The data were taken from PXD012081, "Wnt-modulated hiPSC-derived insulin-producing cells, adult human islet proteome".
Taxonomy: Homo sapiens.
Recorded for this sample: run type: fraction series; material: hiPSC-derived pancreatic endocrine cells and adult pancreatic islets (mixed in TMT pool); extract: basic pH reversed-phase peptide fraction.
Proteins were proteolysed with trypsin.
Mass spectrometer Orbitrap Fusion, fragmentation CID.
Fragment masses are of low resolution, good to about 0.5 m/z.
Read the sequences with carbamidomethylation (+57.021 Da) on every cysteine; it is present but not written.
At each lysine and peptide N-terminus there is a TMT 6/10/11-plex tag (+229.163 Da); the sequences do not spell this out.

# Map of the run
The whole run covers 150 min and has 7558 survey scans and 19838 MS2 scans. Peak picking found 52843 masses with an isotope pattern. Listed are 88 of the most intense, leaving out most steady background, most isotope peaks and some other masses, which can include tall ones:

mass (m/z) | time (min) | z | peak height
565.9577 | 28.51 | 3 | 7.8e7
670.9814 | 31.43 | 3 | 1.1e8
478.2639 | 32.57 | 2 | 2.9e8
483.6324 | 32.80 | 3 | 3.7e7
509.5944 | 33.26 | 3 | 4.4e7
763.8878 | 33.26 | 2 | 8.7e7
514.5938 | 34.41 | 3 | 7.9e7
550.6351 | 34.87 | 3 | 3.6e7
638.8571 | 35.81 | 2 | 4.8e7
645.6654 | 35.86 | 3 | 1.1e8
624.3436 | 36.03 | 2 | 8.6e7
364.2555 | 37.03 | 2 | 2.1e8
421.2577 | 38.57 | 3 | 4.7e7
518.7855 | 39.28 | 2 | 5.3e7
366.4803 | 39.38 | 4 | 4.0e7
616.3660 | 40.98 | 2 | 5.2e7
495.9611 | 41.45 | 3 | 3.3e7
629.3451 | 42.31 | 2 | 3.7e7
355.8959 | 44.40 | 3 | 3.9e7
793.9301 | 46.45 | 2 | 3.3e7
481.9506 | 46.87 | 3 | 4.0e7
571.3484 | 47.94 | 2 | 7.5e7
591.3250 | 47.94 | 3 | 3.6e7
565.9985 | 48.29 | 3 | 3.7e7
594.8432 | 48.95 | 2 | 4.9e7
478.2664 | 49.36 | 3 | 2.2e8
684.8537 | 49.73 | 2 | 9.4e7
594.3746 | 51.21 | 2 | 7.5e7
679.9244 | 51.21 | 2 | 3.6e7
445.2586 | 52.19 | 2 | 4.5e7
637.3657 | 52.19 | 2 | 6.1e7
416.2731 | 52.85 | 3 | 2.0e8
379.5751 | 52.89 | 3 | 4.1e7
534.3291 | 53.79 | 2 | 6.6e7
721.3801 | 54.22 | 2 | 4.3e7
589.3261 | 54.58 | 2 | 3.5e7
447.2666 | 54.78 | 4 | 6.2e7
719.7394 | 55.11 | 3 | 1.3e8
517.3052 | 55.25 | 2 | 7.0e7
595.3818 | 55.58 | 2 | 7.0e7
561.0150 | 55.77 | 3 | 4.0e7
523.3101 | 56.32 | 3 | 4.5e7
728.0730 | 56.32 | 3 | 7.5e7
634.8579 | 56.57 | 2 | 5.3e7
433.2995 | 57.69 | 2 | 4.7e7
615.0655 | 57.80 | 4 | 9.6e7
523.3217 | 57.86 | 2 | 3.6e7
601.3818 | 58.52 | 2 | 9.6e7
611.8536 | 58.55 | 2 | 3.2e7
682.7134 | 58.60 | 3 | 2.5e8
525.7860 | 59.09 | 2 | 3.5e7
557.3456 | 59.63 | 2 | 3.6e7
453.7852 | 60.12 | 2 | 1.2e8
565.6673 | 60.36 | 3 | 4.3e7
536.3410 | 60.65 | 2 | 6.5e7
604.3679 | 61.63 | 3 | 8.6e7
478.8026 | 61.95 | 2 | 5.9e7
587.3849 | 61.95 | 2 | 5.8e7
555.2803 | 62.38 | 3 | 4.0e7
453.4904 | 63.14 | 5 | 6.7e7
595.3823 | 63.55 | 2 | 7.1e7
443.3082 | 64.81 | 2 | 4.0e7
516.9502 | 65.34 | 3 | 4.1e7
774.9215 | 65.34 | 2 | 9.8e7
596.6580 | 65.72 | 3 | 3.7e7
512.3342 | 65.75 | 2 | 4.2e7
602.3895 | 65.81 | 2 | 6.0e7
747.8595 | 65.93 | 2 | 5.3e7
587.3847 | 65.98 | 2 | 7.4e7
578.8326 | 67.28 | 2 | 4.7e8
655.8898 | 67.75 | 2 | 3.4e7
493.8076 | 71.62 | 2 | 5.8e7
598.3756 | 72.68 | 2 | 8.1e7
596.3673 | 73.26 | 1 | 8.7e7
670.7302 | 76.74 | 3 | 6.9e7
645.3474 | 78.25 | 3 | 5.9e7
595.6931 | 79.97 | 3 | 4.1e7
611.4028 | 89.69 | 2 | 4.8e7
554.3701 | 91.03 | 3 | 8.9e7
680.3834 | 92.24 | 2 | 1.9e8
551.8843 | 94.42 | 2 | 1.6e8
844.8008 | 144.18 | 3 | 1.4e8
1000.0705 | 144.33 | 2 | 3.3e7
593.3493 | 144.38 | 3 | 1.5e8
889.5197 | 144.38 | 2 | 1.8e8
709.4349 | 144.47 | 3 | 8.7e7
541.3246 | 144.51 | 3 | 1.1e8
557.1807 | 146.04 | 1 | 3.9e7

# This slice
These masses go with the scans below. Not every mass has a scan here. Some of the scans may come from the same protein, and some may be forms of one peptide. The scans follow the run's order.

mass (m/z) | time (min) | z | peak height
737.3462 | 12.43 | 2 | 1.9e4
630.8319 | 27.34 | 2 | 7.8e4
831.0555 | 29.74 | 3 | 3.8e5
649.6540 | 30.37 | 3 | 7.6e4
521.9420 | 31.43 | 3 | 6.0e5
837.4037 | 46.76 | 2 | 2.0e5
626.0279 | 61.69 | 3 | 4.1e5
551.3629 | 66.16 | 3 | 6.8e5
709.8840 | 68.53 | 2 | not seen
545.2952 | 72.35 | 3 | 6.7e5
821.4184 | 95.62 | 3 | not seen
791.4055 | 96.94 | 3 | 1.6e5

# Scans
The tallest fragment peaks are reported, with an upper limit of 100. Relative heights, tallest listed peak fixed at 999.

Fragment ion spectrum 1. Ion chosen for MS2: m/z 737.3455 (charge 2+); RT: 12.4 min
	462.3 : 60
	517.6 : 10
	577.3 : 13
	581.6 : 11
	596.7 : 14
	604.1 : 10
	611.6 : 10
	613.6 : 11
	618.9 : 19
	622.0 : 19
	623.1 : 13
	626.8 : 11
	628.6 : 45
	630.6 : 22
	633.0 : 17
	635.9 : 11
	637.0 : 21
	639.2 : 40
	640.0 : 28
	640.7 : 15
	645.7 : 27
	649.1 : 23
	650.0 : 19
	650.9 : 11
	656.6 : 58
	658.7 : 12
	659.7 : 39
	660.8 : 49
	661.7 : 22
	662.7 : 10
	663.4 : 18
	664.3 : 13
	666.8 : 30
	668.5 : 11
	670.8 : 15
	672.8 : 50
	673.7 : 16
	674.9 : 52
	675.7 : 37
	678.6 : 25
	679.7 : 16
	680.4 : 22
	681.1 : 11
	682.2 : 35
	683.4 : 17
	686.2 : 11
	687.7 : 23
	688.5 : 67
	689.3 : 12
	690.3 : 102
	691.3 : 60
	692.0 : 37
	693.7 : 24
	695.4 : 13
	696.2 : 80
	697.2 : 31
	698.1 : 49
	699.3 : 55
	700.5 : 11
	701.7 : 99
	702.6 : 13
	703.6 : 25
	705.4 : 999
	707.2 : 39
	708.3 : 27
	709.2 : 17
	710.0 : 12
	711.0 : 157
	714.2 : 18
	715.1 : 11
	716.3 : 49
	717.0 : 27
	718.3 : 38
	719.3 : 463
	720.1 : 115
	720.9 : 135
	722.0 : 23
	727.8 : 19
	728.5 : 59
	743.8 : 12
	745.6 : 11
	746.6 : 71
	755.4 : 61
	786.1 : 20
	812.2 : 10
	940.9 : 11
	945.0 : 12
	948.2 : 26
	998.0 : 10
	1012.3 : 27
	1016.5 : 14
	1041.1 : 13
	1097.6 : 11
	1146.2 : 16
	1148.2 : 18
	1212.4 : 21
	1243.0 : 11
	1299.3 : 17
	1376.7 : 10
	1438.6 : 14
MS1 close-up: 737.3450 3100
Fragment annotation: 462.3 y(4); 705.4 y(6); 1012.3 b(6); 1212.4 b(8); 728.5 precursor-H2O++
Top candidate: M(ox)QTYQDAESR
Est. probability: 95%
Protein: 5'-nucleotidase domain-containing protein 2 (NT5DC2, Q9H857)

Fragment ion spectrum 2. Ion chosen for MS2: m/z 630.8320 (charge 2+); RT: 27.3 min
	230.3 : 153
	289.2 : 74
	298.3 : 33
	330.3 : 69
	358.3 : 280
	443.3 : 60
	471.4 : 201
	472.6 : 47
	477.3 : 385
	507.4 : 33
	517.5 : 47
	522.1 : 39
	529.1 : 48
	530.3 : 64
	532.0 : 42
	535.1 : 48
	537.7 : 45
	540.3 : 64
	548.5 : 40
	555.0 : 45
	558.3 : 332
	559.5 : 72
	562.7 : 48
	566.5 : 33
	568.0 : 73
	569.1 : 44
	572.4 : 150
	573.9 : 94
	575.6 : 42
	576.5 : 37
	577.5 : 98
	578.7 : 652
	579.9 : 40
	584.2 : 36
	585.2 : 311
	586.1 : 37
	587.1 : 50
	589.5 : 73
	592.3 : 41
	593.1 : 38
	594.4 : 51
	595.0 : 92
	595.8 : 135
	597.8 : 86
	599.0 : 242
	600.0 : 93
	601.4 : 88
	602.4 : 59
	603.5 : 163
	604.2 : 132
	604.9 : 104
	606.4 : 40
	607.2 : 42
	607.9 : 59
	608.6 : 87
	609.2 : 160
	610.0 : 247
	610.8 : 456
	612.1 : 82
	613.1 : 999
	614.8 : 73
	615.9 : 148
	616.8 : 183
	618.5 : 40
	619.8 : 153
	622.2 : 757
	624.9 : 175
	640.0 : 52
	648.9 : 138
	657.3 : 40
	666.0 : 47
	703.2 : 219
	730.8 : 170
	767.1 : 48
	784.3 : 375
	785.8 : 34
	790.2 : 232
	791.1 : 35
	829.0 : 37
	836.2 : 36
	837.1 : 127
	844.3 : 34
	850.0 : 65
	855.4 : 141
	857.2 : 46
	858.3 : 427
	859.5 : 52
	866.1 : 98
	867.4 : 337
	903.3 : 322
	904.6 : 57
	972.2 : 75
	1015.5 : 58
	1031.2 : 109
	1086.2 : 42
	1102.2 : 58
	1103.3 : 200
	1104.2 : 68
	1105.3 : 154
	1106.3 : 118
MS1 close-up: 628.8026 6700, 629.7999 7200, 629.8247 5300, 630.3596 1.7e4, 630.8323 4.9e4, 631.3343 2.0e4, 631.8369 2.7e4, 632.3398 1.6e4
Fragment annotation: 477.3 y(4); 703.2 y(6); 790.2 y(7); 903.3 y(8); 358.3 b(1); 471.4 b(2); 558.3 b(3); 784.3 b(5); 855.4 b(6); 1015.5 b(7); 540.3 b(3)-H2O; 530.3 a(3); 622.2 precursor-H2O++; 559.5 b(3) 13C; 791.1 y(7) 13C
Top candidate: QLSPEACAR
Est. probability: 99%
Protein: F-box/LRR-repeat protein 19 (FBXL19, Q6PCT2)

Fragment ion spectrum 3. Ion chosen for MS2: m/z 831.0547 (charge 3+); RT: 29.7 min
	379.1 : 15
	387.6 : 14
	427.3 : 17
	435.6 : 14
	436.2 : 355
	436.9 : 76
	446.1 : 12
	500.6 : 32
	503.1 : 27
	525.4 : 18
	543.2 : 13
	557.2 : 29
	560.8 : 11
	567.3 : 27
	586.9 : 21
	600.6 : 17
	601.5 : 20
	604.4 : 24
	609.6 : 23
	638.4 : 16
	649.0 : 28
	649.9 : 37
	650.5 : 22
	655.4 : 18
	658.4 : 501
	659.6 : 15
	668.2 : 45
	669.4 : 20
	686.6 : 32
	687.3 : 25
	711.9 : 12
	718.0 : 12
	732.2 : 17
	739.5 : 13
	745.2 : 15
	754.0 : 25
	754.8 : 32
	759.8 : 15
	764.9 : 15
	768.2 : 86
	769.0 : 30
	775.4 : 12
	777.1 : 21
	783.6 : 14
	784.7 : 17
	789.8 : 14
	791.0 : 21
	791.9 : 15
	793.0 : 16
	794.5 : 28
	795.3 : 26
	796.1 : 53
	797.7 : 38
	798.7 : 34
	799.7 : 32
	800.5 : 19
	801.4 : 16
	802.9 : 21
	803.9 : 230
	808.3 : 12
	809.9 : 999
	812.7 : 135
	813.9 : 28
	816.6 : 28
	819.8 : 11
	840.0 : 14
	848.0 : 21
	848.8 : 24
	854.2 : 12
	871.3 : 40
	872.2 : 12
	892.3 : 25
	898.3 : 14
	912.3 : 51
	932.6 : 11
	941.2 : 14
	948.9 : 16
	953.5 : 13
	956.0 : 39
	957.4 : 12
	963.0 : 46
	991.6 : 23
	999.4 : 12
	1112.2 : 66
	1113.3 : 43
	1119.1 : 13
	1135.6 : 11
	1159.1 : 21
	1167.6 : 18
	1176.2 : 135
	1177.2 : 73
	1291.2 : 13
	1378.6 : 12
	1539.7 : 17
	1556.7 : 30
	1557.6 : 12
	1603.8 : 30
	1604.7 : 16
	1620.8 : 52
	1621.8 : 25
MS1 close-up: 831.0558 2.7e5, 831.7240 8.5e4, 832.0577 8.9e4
Fragment annotation: 668.2 y(6); 796.1 y(7); 956.0 y(8); 1176.2 y(10); 871.3 b(6); 436.2 b(6)++; 557.2 b(8)++; 658.4 b(10)++; 686.6 b(11)++; 768.2 b(12)++; 912.3 b(14)++; 963.0 b(15)++; 669.4 y(6) 13C; 872.2 b(6) 13C; 1177.2 y(10) 13C
Top candidate: RGVITDQNSDGYCQTGTM(ox)SR
Est. probability: 99%
Protein: Desmoplakin (DSP, P15924)

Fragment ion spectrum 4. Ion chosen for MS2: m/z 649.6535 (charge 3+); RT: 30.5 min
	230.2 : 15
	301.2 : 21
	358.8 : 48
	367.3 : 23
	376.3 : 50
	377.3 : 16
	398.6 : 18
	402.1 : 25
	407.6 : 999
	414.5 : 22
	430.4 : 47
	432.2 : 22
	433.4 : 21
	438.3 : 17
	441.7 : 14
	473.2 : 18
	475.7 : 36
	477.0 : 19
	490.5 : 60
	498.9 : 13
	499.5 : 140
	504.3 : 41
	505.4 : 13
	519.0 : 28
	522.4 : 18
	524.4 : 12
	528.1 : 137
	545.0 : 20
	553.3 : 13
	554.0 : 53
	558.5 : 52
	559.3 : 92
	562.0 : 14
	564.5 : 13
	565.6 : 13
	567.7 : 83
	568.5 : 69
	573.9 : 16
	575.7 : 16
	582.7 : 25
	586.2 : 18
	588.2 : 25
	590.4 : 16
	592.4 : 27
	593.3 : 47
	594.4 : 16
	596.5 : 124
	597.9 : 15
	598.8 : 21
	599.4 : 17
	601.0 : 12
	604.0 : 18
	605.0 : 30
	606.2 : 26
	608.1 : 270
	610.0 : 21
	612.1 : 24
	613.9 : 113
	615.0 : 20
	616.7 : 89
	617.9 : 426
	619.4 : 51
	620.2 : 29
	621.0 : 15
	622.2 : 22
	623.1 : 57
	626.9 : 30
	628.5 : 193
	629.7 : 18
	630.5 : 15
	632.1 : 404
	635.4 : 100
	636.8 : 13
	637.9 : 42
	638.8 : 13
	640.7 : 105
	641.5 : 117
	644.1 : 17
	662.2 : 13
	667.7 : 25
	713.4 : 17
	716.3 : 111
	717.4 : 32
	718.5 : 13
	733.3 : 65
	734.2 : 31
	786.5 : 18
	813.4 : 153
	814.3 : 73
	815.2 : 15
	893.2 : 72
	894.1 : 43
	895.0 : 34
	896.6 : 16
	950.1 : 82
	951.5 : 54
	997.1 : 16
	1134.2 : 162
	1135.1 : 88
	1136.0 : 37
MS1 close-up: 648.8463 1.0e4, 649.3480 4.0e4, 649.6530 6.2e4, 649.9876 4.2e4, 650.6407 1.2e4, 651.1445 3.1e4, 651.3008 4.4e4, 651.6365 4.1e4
Fragment annotation: 376.3 y(1); 504.3 y(2); 716.3 y(4); 813.4 y(5); 407.6 y(5)++; 499.5 y(7)++; 528.1 y(8)++; 608.1 y(9)++; 605.0 b(3); 733.3 b(5); 893.2 b(6); 950.1 b(7); 475.7 b(7)++; 1134.2 b(9); 567.7 b(9)++; 616.7 b(10)++; 588.2 b(3)-NH3; 377.3 y(1) 13C; 505.4 y(2) 13C; 717.4 y(4) 13C; 734.2 b(5) 13C; 814.3 y(5) 13C; 894.1 b(6) 13C; 1135.1 b(9) 13C
Top candidate: SCQGACGPSPPDQK
Est. probability: 99%
Protein: Isoform 2 of Regulator of chromosome condensation (RCC1, P18754-2)

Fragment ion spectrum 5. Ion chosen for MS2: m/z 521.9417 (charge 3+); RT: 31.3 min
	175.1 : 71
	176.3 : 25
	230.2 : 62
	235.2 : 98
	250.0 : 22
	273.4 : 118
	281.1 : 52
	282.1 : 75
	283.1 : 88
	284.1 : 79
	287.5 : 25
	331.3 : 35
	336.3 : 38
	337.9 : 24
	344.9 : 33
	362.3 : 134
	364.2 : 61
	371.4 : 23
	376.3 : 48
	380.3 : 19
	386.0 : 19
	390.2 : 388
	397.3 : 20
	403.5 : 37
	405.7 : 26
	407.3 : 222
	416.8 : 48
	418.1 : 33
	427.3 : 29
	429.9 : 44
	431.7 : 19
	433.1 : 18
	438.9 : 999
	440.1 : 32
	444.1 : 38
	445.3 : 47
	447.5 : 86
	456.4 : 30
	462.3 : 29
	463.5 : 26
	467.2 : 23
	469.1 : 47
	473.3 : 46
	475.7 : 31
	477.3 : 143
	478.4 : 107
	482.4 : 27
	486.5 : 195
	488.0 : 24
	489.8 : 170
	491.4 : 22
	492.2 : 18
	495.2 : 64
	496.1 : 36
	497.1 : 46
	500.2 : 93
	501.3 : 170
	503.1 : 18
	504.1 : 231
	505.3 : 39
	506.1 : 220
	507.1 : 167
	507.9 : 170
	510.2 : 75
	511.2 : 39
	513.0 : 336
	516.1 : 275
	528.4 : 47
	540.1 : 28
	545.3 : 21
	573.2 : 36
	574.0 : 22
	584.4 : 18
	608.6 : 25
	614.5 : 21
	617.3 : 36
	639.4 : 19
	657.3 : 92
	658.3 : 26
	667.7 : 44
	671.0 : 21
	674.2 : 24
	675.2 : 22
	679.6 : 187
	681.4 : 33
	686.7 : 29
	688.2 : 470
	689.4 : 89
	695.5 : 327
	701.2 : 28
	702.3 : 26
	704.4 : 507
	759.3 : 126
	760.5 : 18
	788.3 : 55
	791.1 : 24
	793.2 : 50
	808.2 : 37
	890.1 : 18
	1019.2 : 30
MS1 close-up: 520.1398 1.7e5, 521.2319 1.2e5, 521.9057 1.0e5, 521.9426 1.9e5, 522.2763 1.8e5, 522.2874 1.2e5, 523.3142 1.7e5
Fragment annotation: 175.1 y(1); 273.4 y(4)++; 438.9 y(7)++; 445.3 b(2); 573.2 b(3); 688.2 b(4); 759.3 b(5); 695.5 b(10)++; 657.3 y(5)-NH3; 501.3 b(7)-H2O++; 516.1 precursor-H2O+++; 658.3 y(5)-NH3 13C; 689.4 b(4) 13C
Top candidate: TNQDAMETLRR
Est. probability: 99%
Protein: Partitioning defective 3 homolog (PARD3, Q8TEW0)

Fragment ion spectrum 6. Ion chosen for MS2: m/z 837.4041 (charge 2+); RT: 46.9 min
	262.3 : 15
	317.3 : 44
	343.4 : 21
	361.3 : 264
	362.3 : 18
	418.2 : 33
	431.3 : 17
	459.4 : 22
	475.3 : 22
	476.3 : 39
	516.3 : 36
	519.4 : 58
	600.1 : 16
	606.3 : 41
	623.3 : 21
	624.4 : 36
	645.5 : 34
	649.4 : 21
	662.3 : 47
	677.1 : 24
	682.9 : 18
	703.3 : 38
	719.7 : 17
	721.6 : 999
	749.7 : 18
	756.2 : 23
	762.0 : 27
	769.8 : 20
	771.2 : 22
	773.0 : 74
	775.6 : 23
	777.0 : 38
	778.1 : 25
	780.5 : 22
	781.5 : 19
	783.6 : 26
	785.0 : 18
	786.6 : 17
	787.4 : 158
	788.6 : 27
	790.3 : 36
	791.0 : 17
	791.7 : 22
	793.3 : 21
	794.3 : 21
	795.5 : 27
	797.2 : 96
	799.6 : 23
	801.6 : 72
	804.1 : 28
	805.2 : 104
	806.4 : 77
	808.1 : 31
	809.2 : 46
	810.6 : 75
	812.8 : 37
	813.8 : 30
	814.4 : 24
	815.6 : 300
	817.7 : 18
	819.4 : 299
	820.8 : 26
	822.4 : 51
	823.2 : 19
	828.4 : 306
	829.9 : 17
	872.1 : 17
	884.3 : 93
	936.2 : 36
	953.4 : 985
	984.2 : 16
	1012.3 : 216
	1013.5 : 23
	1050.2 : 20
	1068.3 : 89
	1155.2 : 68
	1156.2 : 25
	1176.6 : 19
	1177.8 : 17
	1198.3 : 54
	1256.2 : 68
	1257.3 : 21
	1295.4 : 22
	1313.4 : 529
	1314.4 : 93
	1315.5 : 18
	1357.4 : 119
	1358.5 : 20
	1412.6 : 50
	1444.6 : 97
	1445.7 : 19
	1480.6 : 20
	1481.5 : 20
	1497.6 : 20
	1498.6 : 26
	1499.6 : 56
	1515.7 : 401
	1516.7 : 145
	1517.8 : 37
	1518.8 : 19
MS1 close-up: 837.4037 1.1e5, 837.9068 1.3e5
Fragment annotation: 361.3 y(3); 662.3 y(5); 790.3 y(6); 953.4 y(7); 1068.3 y(8); 1357.4 y(11); 418.2 b(2); 606.3 b(4); 884.3 b(6); 1012.3 b(7); 1198.3 b(8); 1313.4 b(9); 1412.6 b(10); 1499.6 b(11); 936.2 y(7)-NH3; 1050.2 y(8)-H2O; 703.3 b(5)-H2O; 1295.4 b(9)-H2O; 1481.5 b(11)-H2O; 828.4 precursor-H2O++; 362.3 y(3) 13C; 1013.5 b(7) 13C; 1314.4 b(9) 13C; 1358.5 y(11) 13C
Top candidate: STTSDYQWDVSR
Est. probability: 99%
Protein: Protein LYRIC (MTDH, Q86UE4)

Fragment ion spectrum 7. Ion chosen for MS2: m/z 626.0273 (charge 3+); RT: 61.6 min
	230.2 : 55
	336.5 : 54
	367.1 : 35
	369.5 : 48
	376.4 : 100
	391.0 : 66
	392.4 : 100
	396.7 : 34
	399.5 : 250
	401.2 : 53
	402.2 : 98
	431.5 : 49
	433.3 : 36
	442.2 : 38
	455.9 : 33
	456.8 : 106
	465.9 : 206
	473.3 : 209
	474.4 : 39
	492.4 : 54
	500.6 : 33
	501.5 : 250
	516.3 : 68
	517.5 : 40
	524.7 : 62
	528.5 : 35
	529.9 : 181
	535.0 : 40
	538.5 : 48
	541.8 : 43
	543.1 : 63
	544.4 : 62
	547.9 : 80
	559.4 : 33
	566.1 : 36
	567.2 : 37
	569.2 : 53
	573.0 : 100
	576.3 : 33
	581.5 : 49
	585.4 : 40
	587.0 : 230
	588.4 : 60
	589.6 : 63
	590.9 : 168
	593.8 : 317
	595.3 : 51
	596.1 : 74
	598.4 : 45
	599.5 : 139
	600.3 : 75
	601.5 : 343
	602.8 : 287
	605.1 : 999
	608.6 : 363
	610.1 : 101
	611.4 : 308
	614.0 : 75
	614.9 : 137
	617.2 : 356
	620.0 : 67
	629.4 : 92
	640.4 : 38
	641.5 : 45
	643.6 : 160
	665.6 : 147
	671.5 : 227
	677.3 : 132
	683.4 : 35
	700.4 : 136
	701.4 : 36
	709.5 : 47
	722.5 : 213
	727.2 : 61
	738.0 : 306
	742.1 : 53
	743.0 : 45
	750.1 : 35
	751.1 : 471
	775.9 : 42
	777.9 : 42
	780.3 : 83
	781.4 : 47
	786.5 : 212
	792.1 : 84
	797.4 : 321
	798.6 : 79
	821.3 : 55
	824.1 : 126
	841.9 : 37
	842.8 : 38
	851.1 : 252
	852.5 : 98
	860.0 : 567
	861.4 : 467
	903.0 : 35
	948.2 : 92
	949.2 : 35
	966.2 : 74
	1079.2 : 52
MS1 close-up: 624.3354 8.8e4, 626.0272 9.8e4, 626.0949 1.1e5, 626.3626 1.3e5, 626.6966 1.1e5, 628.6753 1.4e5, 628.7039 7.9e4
Fragment annotation: 700.4 y(4); 797.4 y(5); 399.5 y(5)++; 709.5 y(11)++; 473.3 y(11)+++; 738.0 y(12)++; 402.2 b(2); 516.3 b(4); 629.4 b(5); 786.5 y(13)-H2O++; 611.4 b(5)-H2O; 701.4 y(4) 13C; 798.6 y(5) 13C
Top candidate: GDGGLYSSLPPAKR
Est. probability: 98%
Protein: Tumor necrosis factor receptor superfamily member 16 (NGFR, P08138)

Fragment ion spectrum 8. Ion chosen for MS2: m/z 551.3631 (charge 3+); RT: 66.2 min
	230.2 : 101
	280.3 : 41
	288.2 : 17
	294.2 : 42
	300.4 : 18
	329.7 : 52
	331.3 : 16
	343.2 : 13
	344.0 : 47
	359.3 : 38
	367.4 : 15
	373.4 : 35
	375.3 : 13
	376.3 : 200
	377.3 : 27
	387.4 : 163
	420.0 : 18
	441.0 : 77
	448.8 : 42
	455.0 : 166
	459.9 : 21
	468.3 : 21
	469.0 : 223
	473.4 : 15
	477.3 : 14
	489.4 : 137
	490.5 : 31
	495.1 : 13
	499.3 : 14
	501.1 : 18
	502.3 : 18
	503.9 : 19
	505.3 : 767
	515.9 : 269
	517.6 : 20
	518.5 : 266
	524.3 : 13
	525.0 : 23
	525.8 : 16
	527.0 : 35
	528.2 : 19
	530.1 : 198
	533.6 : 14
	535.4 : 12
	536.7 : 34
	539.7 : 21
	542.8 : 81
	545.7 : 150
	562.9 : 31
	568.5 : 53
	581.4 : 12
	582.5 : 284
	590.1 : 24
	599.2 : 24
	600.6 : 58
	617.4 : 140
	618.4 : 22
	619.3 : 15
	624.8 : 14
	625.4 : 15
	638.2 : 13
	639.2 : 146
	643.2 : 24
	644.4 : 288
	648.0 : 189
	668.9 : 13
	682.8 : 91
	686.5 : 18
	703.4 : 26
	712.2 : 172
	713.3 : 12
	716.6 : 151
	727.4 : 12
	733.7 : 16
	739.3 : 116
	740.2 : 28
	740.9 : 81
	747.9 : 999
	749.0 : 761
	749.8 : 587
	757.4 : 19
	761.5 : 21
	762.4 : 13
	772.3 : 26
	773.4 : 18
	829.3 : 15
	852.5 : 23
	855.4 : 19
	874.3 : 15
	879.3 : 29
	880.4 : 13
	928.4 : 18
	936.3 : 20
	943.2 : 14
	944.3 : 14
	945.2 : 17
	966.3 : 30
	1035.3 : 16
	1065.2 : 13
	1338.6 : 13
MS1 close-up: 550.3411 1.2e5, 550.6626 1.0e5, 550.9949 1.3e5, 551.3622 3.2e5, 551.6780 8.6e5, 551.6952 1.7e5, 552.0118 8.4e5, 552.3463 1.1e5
Fragment annotation: 376.3 y(1); 489.4 y(2); 617.4 y(3); 716.6 y(4); 294.2 b(1)++; 344.0 b(2)++; 387.4 b(3)++; 469.0 b(4)++; 518.5 b(5)++; 582.5 b(6)++; 639.2 b(7)++; 459.9 b(4)-H2O++; 545.7 precursor-H2O+++; 377.3 y(1) 13C; 490.5 y(2) 13C; 618.4 y(3) 13C
Top candidate: KVSYVQLK
Est. probability: 99%
Protein: Desmoplakin (DSP, P15924)

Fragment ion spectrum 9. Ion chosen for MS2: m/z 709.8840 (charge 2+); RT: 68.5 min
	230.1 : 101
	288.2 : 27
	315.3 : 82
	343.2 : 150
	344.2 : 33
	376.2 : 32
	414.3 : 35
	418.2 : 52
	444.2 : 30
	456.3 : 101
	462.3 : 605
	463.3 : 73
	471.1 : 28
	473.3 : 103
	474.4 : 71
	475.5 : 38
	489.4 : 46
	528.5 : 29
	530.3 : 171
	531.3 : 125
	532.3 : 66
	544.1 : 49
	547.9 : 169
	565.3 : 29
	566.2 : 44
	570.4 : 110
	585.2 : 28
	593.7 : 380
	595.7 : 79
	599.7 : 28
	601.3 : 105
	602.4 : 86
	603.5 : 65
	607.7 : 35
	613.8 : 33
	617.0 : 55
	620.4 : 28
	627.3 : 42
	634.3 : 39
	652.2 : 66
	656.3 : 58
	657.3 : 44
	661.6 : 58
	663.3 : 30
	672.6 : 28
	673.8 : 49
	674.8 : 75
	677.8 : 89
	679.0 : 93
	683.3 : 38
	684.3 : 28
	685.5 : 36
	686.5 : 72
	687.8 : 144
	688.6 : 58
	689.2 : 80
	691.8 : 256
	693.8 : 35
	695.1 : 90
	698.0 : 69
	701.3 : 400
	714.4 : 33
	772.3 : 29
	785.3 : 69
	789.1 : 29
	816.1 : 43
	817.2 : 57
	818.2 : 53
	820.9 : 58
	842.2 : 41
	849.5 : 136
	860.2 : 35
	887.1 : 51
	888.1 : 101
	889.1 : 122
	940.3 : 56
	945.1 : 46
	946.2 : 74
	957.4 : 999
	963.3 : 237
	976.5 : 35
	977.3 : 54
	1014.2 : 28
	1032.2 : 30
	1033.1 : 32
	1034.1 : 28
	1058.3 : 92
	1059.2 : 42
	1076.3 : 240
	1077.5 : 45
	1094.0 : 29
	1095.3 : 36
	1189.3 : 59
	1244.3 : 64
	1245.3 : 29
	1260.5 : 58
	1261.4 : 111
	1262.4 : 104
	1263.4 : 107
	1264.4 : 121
Fragment annotation: 462.3 y(3); 634.3 y(5); 849.5 y(8); 963.3 y(9); 1076.3 y(10); 343.2 b(1); 456.3 b(2); 570.4 b(3); 627.3 b(4); 714.4 b(5); 957.4 b(8); 444.2 y(3)-H2O; 473.3 y(9)-H2O++; 315.3 a(1); 701.3 precursor-H2O++; 463.3 y(3) 13C
Top candidate: LLNGSAGDTWR
Est. probability: 99%
Protein: Tumor necrosis factor receptor superfamily member 16 (NGFR, P08138)

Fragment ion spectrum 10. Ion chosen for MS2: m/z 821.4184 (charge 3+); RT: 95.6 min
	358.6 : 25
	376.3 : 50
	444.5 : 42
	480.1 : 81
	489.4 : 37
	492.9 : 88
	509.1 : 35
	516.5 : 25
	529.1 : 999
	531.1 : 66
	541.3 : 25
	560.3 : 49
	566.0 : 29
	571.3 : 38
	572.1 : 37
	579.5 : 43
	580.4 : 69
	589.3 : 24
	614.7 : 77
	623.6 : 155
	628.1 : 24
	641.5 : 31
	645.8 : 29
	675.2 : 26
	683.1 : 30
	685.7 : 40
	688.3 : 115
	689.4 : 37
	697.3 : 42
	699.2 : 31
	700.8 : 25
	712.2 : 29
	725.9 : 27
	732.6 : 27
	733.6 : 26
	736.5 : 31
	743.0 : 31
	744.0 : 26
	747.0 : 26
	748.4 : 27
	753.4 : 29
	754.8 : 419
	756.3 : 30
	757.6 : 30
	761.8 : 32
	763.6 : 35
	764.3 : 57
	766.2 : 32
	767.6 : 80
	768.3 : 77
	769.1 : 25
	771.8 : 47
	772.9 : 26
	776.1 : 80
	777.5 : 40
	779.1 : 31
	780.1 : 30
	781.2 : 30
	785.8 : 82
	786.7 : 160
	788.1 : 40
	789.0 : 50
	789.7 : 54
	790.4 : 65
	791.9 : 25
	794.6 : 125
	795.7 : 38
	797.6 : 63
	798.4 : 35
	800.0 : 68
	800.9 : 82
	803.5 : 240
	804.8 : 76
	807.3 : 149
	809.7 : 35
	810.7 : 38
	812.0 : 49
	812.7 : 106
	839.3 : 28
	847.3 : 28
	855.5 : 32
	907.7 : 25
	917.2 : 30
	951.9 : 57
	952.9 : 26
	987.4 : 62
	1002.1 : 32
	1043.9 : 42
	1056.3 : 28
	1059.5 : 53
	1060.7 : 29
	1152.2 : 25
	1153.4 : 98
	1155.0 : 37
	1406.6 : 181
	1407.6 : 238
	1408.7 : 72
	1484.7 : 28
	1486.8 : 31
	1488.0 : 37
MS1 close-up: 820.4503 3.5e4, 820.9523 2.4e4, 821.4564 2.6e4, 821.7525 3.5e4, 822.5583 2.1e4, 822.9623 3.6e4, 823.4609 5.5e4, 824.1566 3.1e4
Fragment annotation: 376.3 y(1); 489.4 y(2); 1406.6 y(10); 529.1 b(8)++; 688.3 a(4)
Top candidate: DNTRPGAN(deam)SPEMWSEAIK
Est. probability: 80%
Alternative assignments: DN(deam)TRPGANSPEMWSEAIK, probability 15%
Positional isomers that this scan does not fully resolve.
Protein: ATP-dependent RNA helicase DDX1 (DDX1, Q92499)

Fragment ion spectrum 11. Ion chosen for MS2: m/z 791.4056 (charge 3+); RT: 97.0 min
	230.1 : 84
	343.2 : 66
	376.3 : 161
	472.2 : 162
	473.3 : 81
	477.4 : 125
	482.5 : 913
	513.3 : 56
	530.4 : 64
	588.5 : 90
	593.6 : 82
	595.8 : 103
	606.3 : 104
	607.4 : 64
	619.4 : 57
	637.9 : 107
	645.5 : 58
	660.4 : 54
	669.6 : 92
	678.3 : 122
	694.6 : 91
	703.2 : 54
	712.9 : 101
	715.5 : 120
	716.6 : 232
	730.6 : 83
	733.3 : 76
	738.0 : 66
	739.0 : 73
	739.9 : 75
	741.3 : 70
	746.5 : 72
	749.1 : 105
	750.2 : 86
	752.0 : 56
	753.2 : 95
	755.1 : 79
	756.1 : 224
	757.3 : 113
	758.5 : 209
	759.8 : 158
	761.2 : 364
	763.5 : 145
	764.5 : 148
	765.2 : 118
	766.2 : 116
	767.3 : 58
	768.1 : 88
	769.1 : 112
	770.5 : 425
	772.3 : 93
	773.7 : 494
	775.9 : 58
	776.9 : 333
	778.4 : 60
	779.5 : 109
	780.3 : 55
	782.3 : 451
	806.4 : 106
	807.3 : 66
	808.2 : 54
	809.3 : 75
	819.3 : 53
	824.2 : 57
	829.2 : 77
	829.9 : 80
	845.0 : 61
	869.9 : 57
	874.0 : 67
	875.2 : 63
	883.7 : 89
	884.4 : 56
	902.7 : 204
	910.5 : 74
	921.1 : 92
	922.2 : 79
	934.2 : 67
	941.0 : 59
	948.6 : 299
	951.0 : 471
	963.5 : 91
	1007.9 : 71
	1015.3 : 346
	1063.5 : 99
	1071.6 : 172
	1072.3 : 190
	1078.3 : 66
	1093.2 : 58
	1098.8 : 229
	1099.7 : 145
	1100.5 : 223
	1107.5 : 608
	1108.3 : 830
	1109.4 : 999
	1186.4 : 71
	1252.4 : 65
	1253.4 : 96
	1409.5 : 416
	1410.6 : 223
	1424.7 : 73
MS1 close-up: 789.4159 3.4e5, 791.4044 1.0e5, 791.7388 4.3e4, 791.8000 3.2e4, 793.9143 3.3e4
Fragment annotation: 376.3 y(1); 477.4 y(2); 606.3 y(3); 963.5 y(4); 482.5 y(4)++; 669.6 y(7)++; 829.9 y(9)++; 951.0 y(11)++; 1015.3 y(12)++; 343.2 b(1); 472.2 b(2); 715.5 b(4); 1409.5 b(9); 948.6 b(11)++; 1410.6 b(9) 13C
Top candidate: LEGWCCQMDKETK
Est. probability: 99%
Protein: Disks large-associated protein 4 (DLGAP4, Q9Y2H0)

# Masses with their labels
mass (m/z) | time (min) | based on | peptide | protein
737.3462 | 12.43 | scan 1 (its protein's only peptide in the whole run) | M(ox)QTYQDAESR | NT5DC2 (rests on one peptide)
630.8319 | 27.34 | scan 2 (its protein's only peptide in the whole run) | QLSPEACAR | FBXL19 (rests on one peptide)
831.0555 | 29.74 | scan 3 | RGVITDQNSDGYCQTGTM(ox)SR | DSP
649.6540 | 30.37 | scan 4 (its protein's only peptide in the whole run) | SCQGACGPSPPDQK | RCC1 (rests on one peptide)
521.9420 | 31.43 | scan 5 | TNQDAMETLRR | PARD3
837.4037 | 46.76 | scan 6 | STTSDYQWDVSR | MTDH
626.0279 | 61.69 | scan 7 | GDGGLYSSLPPAKR | NGFR
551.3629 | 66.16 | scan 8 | KVSYVQLK | DSP
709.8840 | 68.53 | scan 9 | LLNGSAGDTWR | NGFR
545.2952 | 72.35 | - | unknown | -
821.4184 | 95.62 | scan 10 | DNTRPGAN(deam)SPEMWSEAIK (site uncertain) | DDX1
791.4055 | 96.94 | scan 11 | LEGWCCQMDKETK | DLGAP4

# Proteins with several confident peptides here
- Scans 3 and 8: 2 peptides of Desmoplakin (DSP, P15924). These scans cover residues 45-64 and 2180-2187 of its 2871 residues.
- Scans 7 and 9: 2 peptides of Tumor necrosis factor receptor superfamily member 16 (NGFR, P08138). These scans cover residues 331-344 and 350-360 of its 427 residues.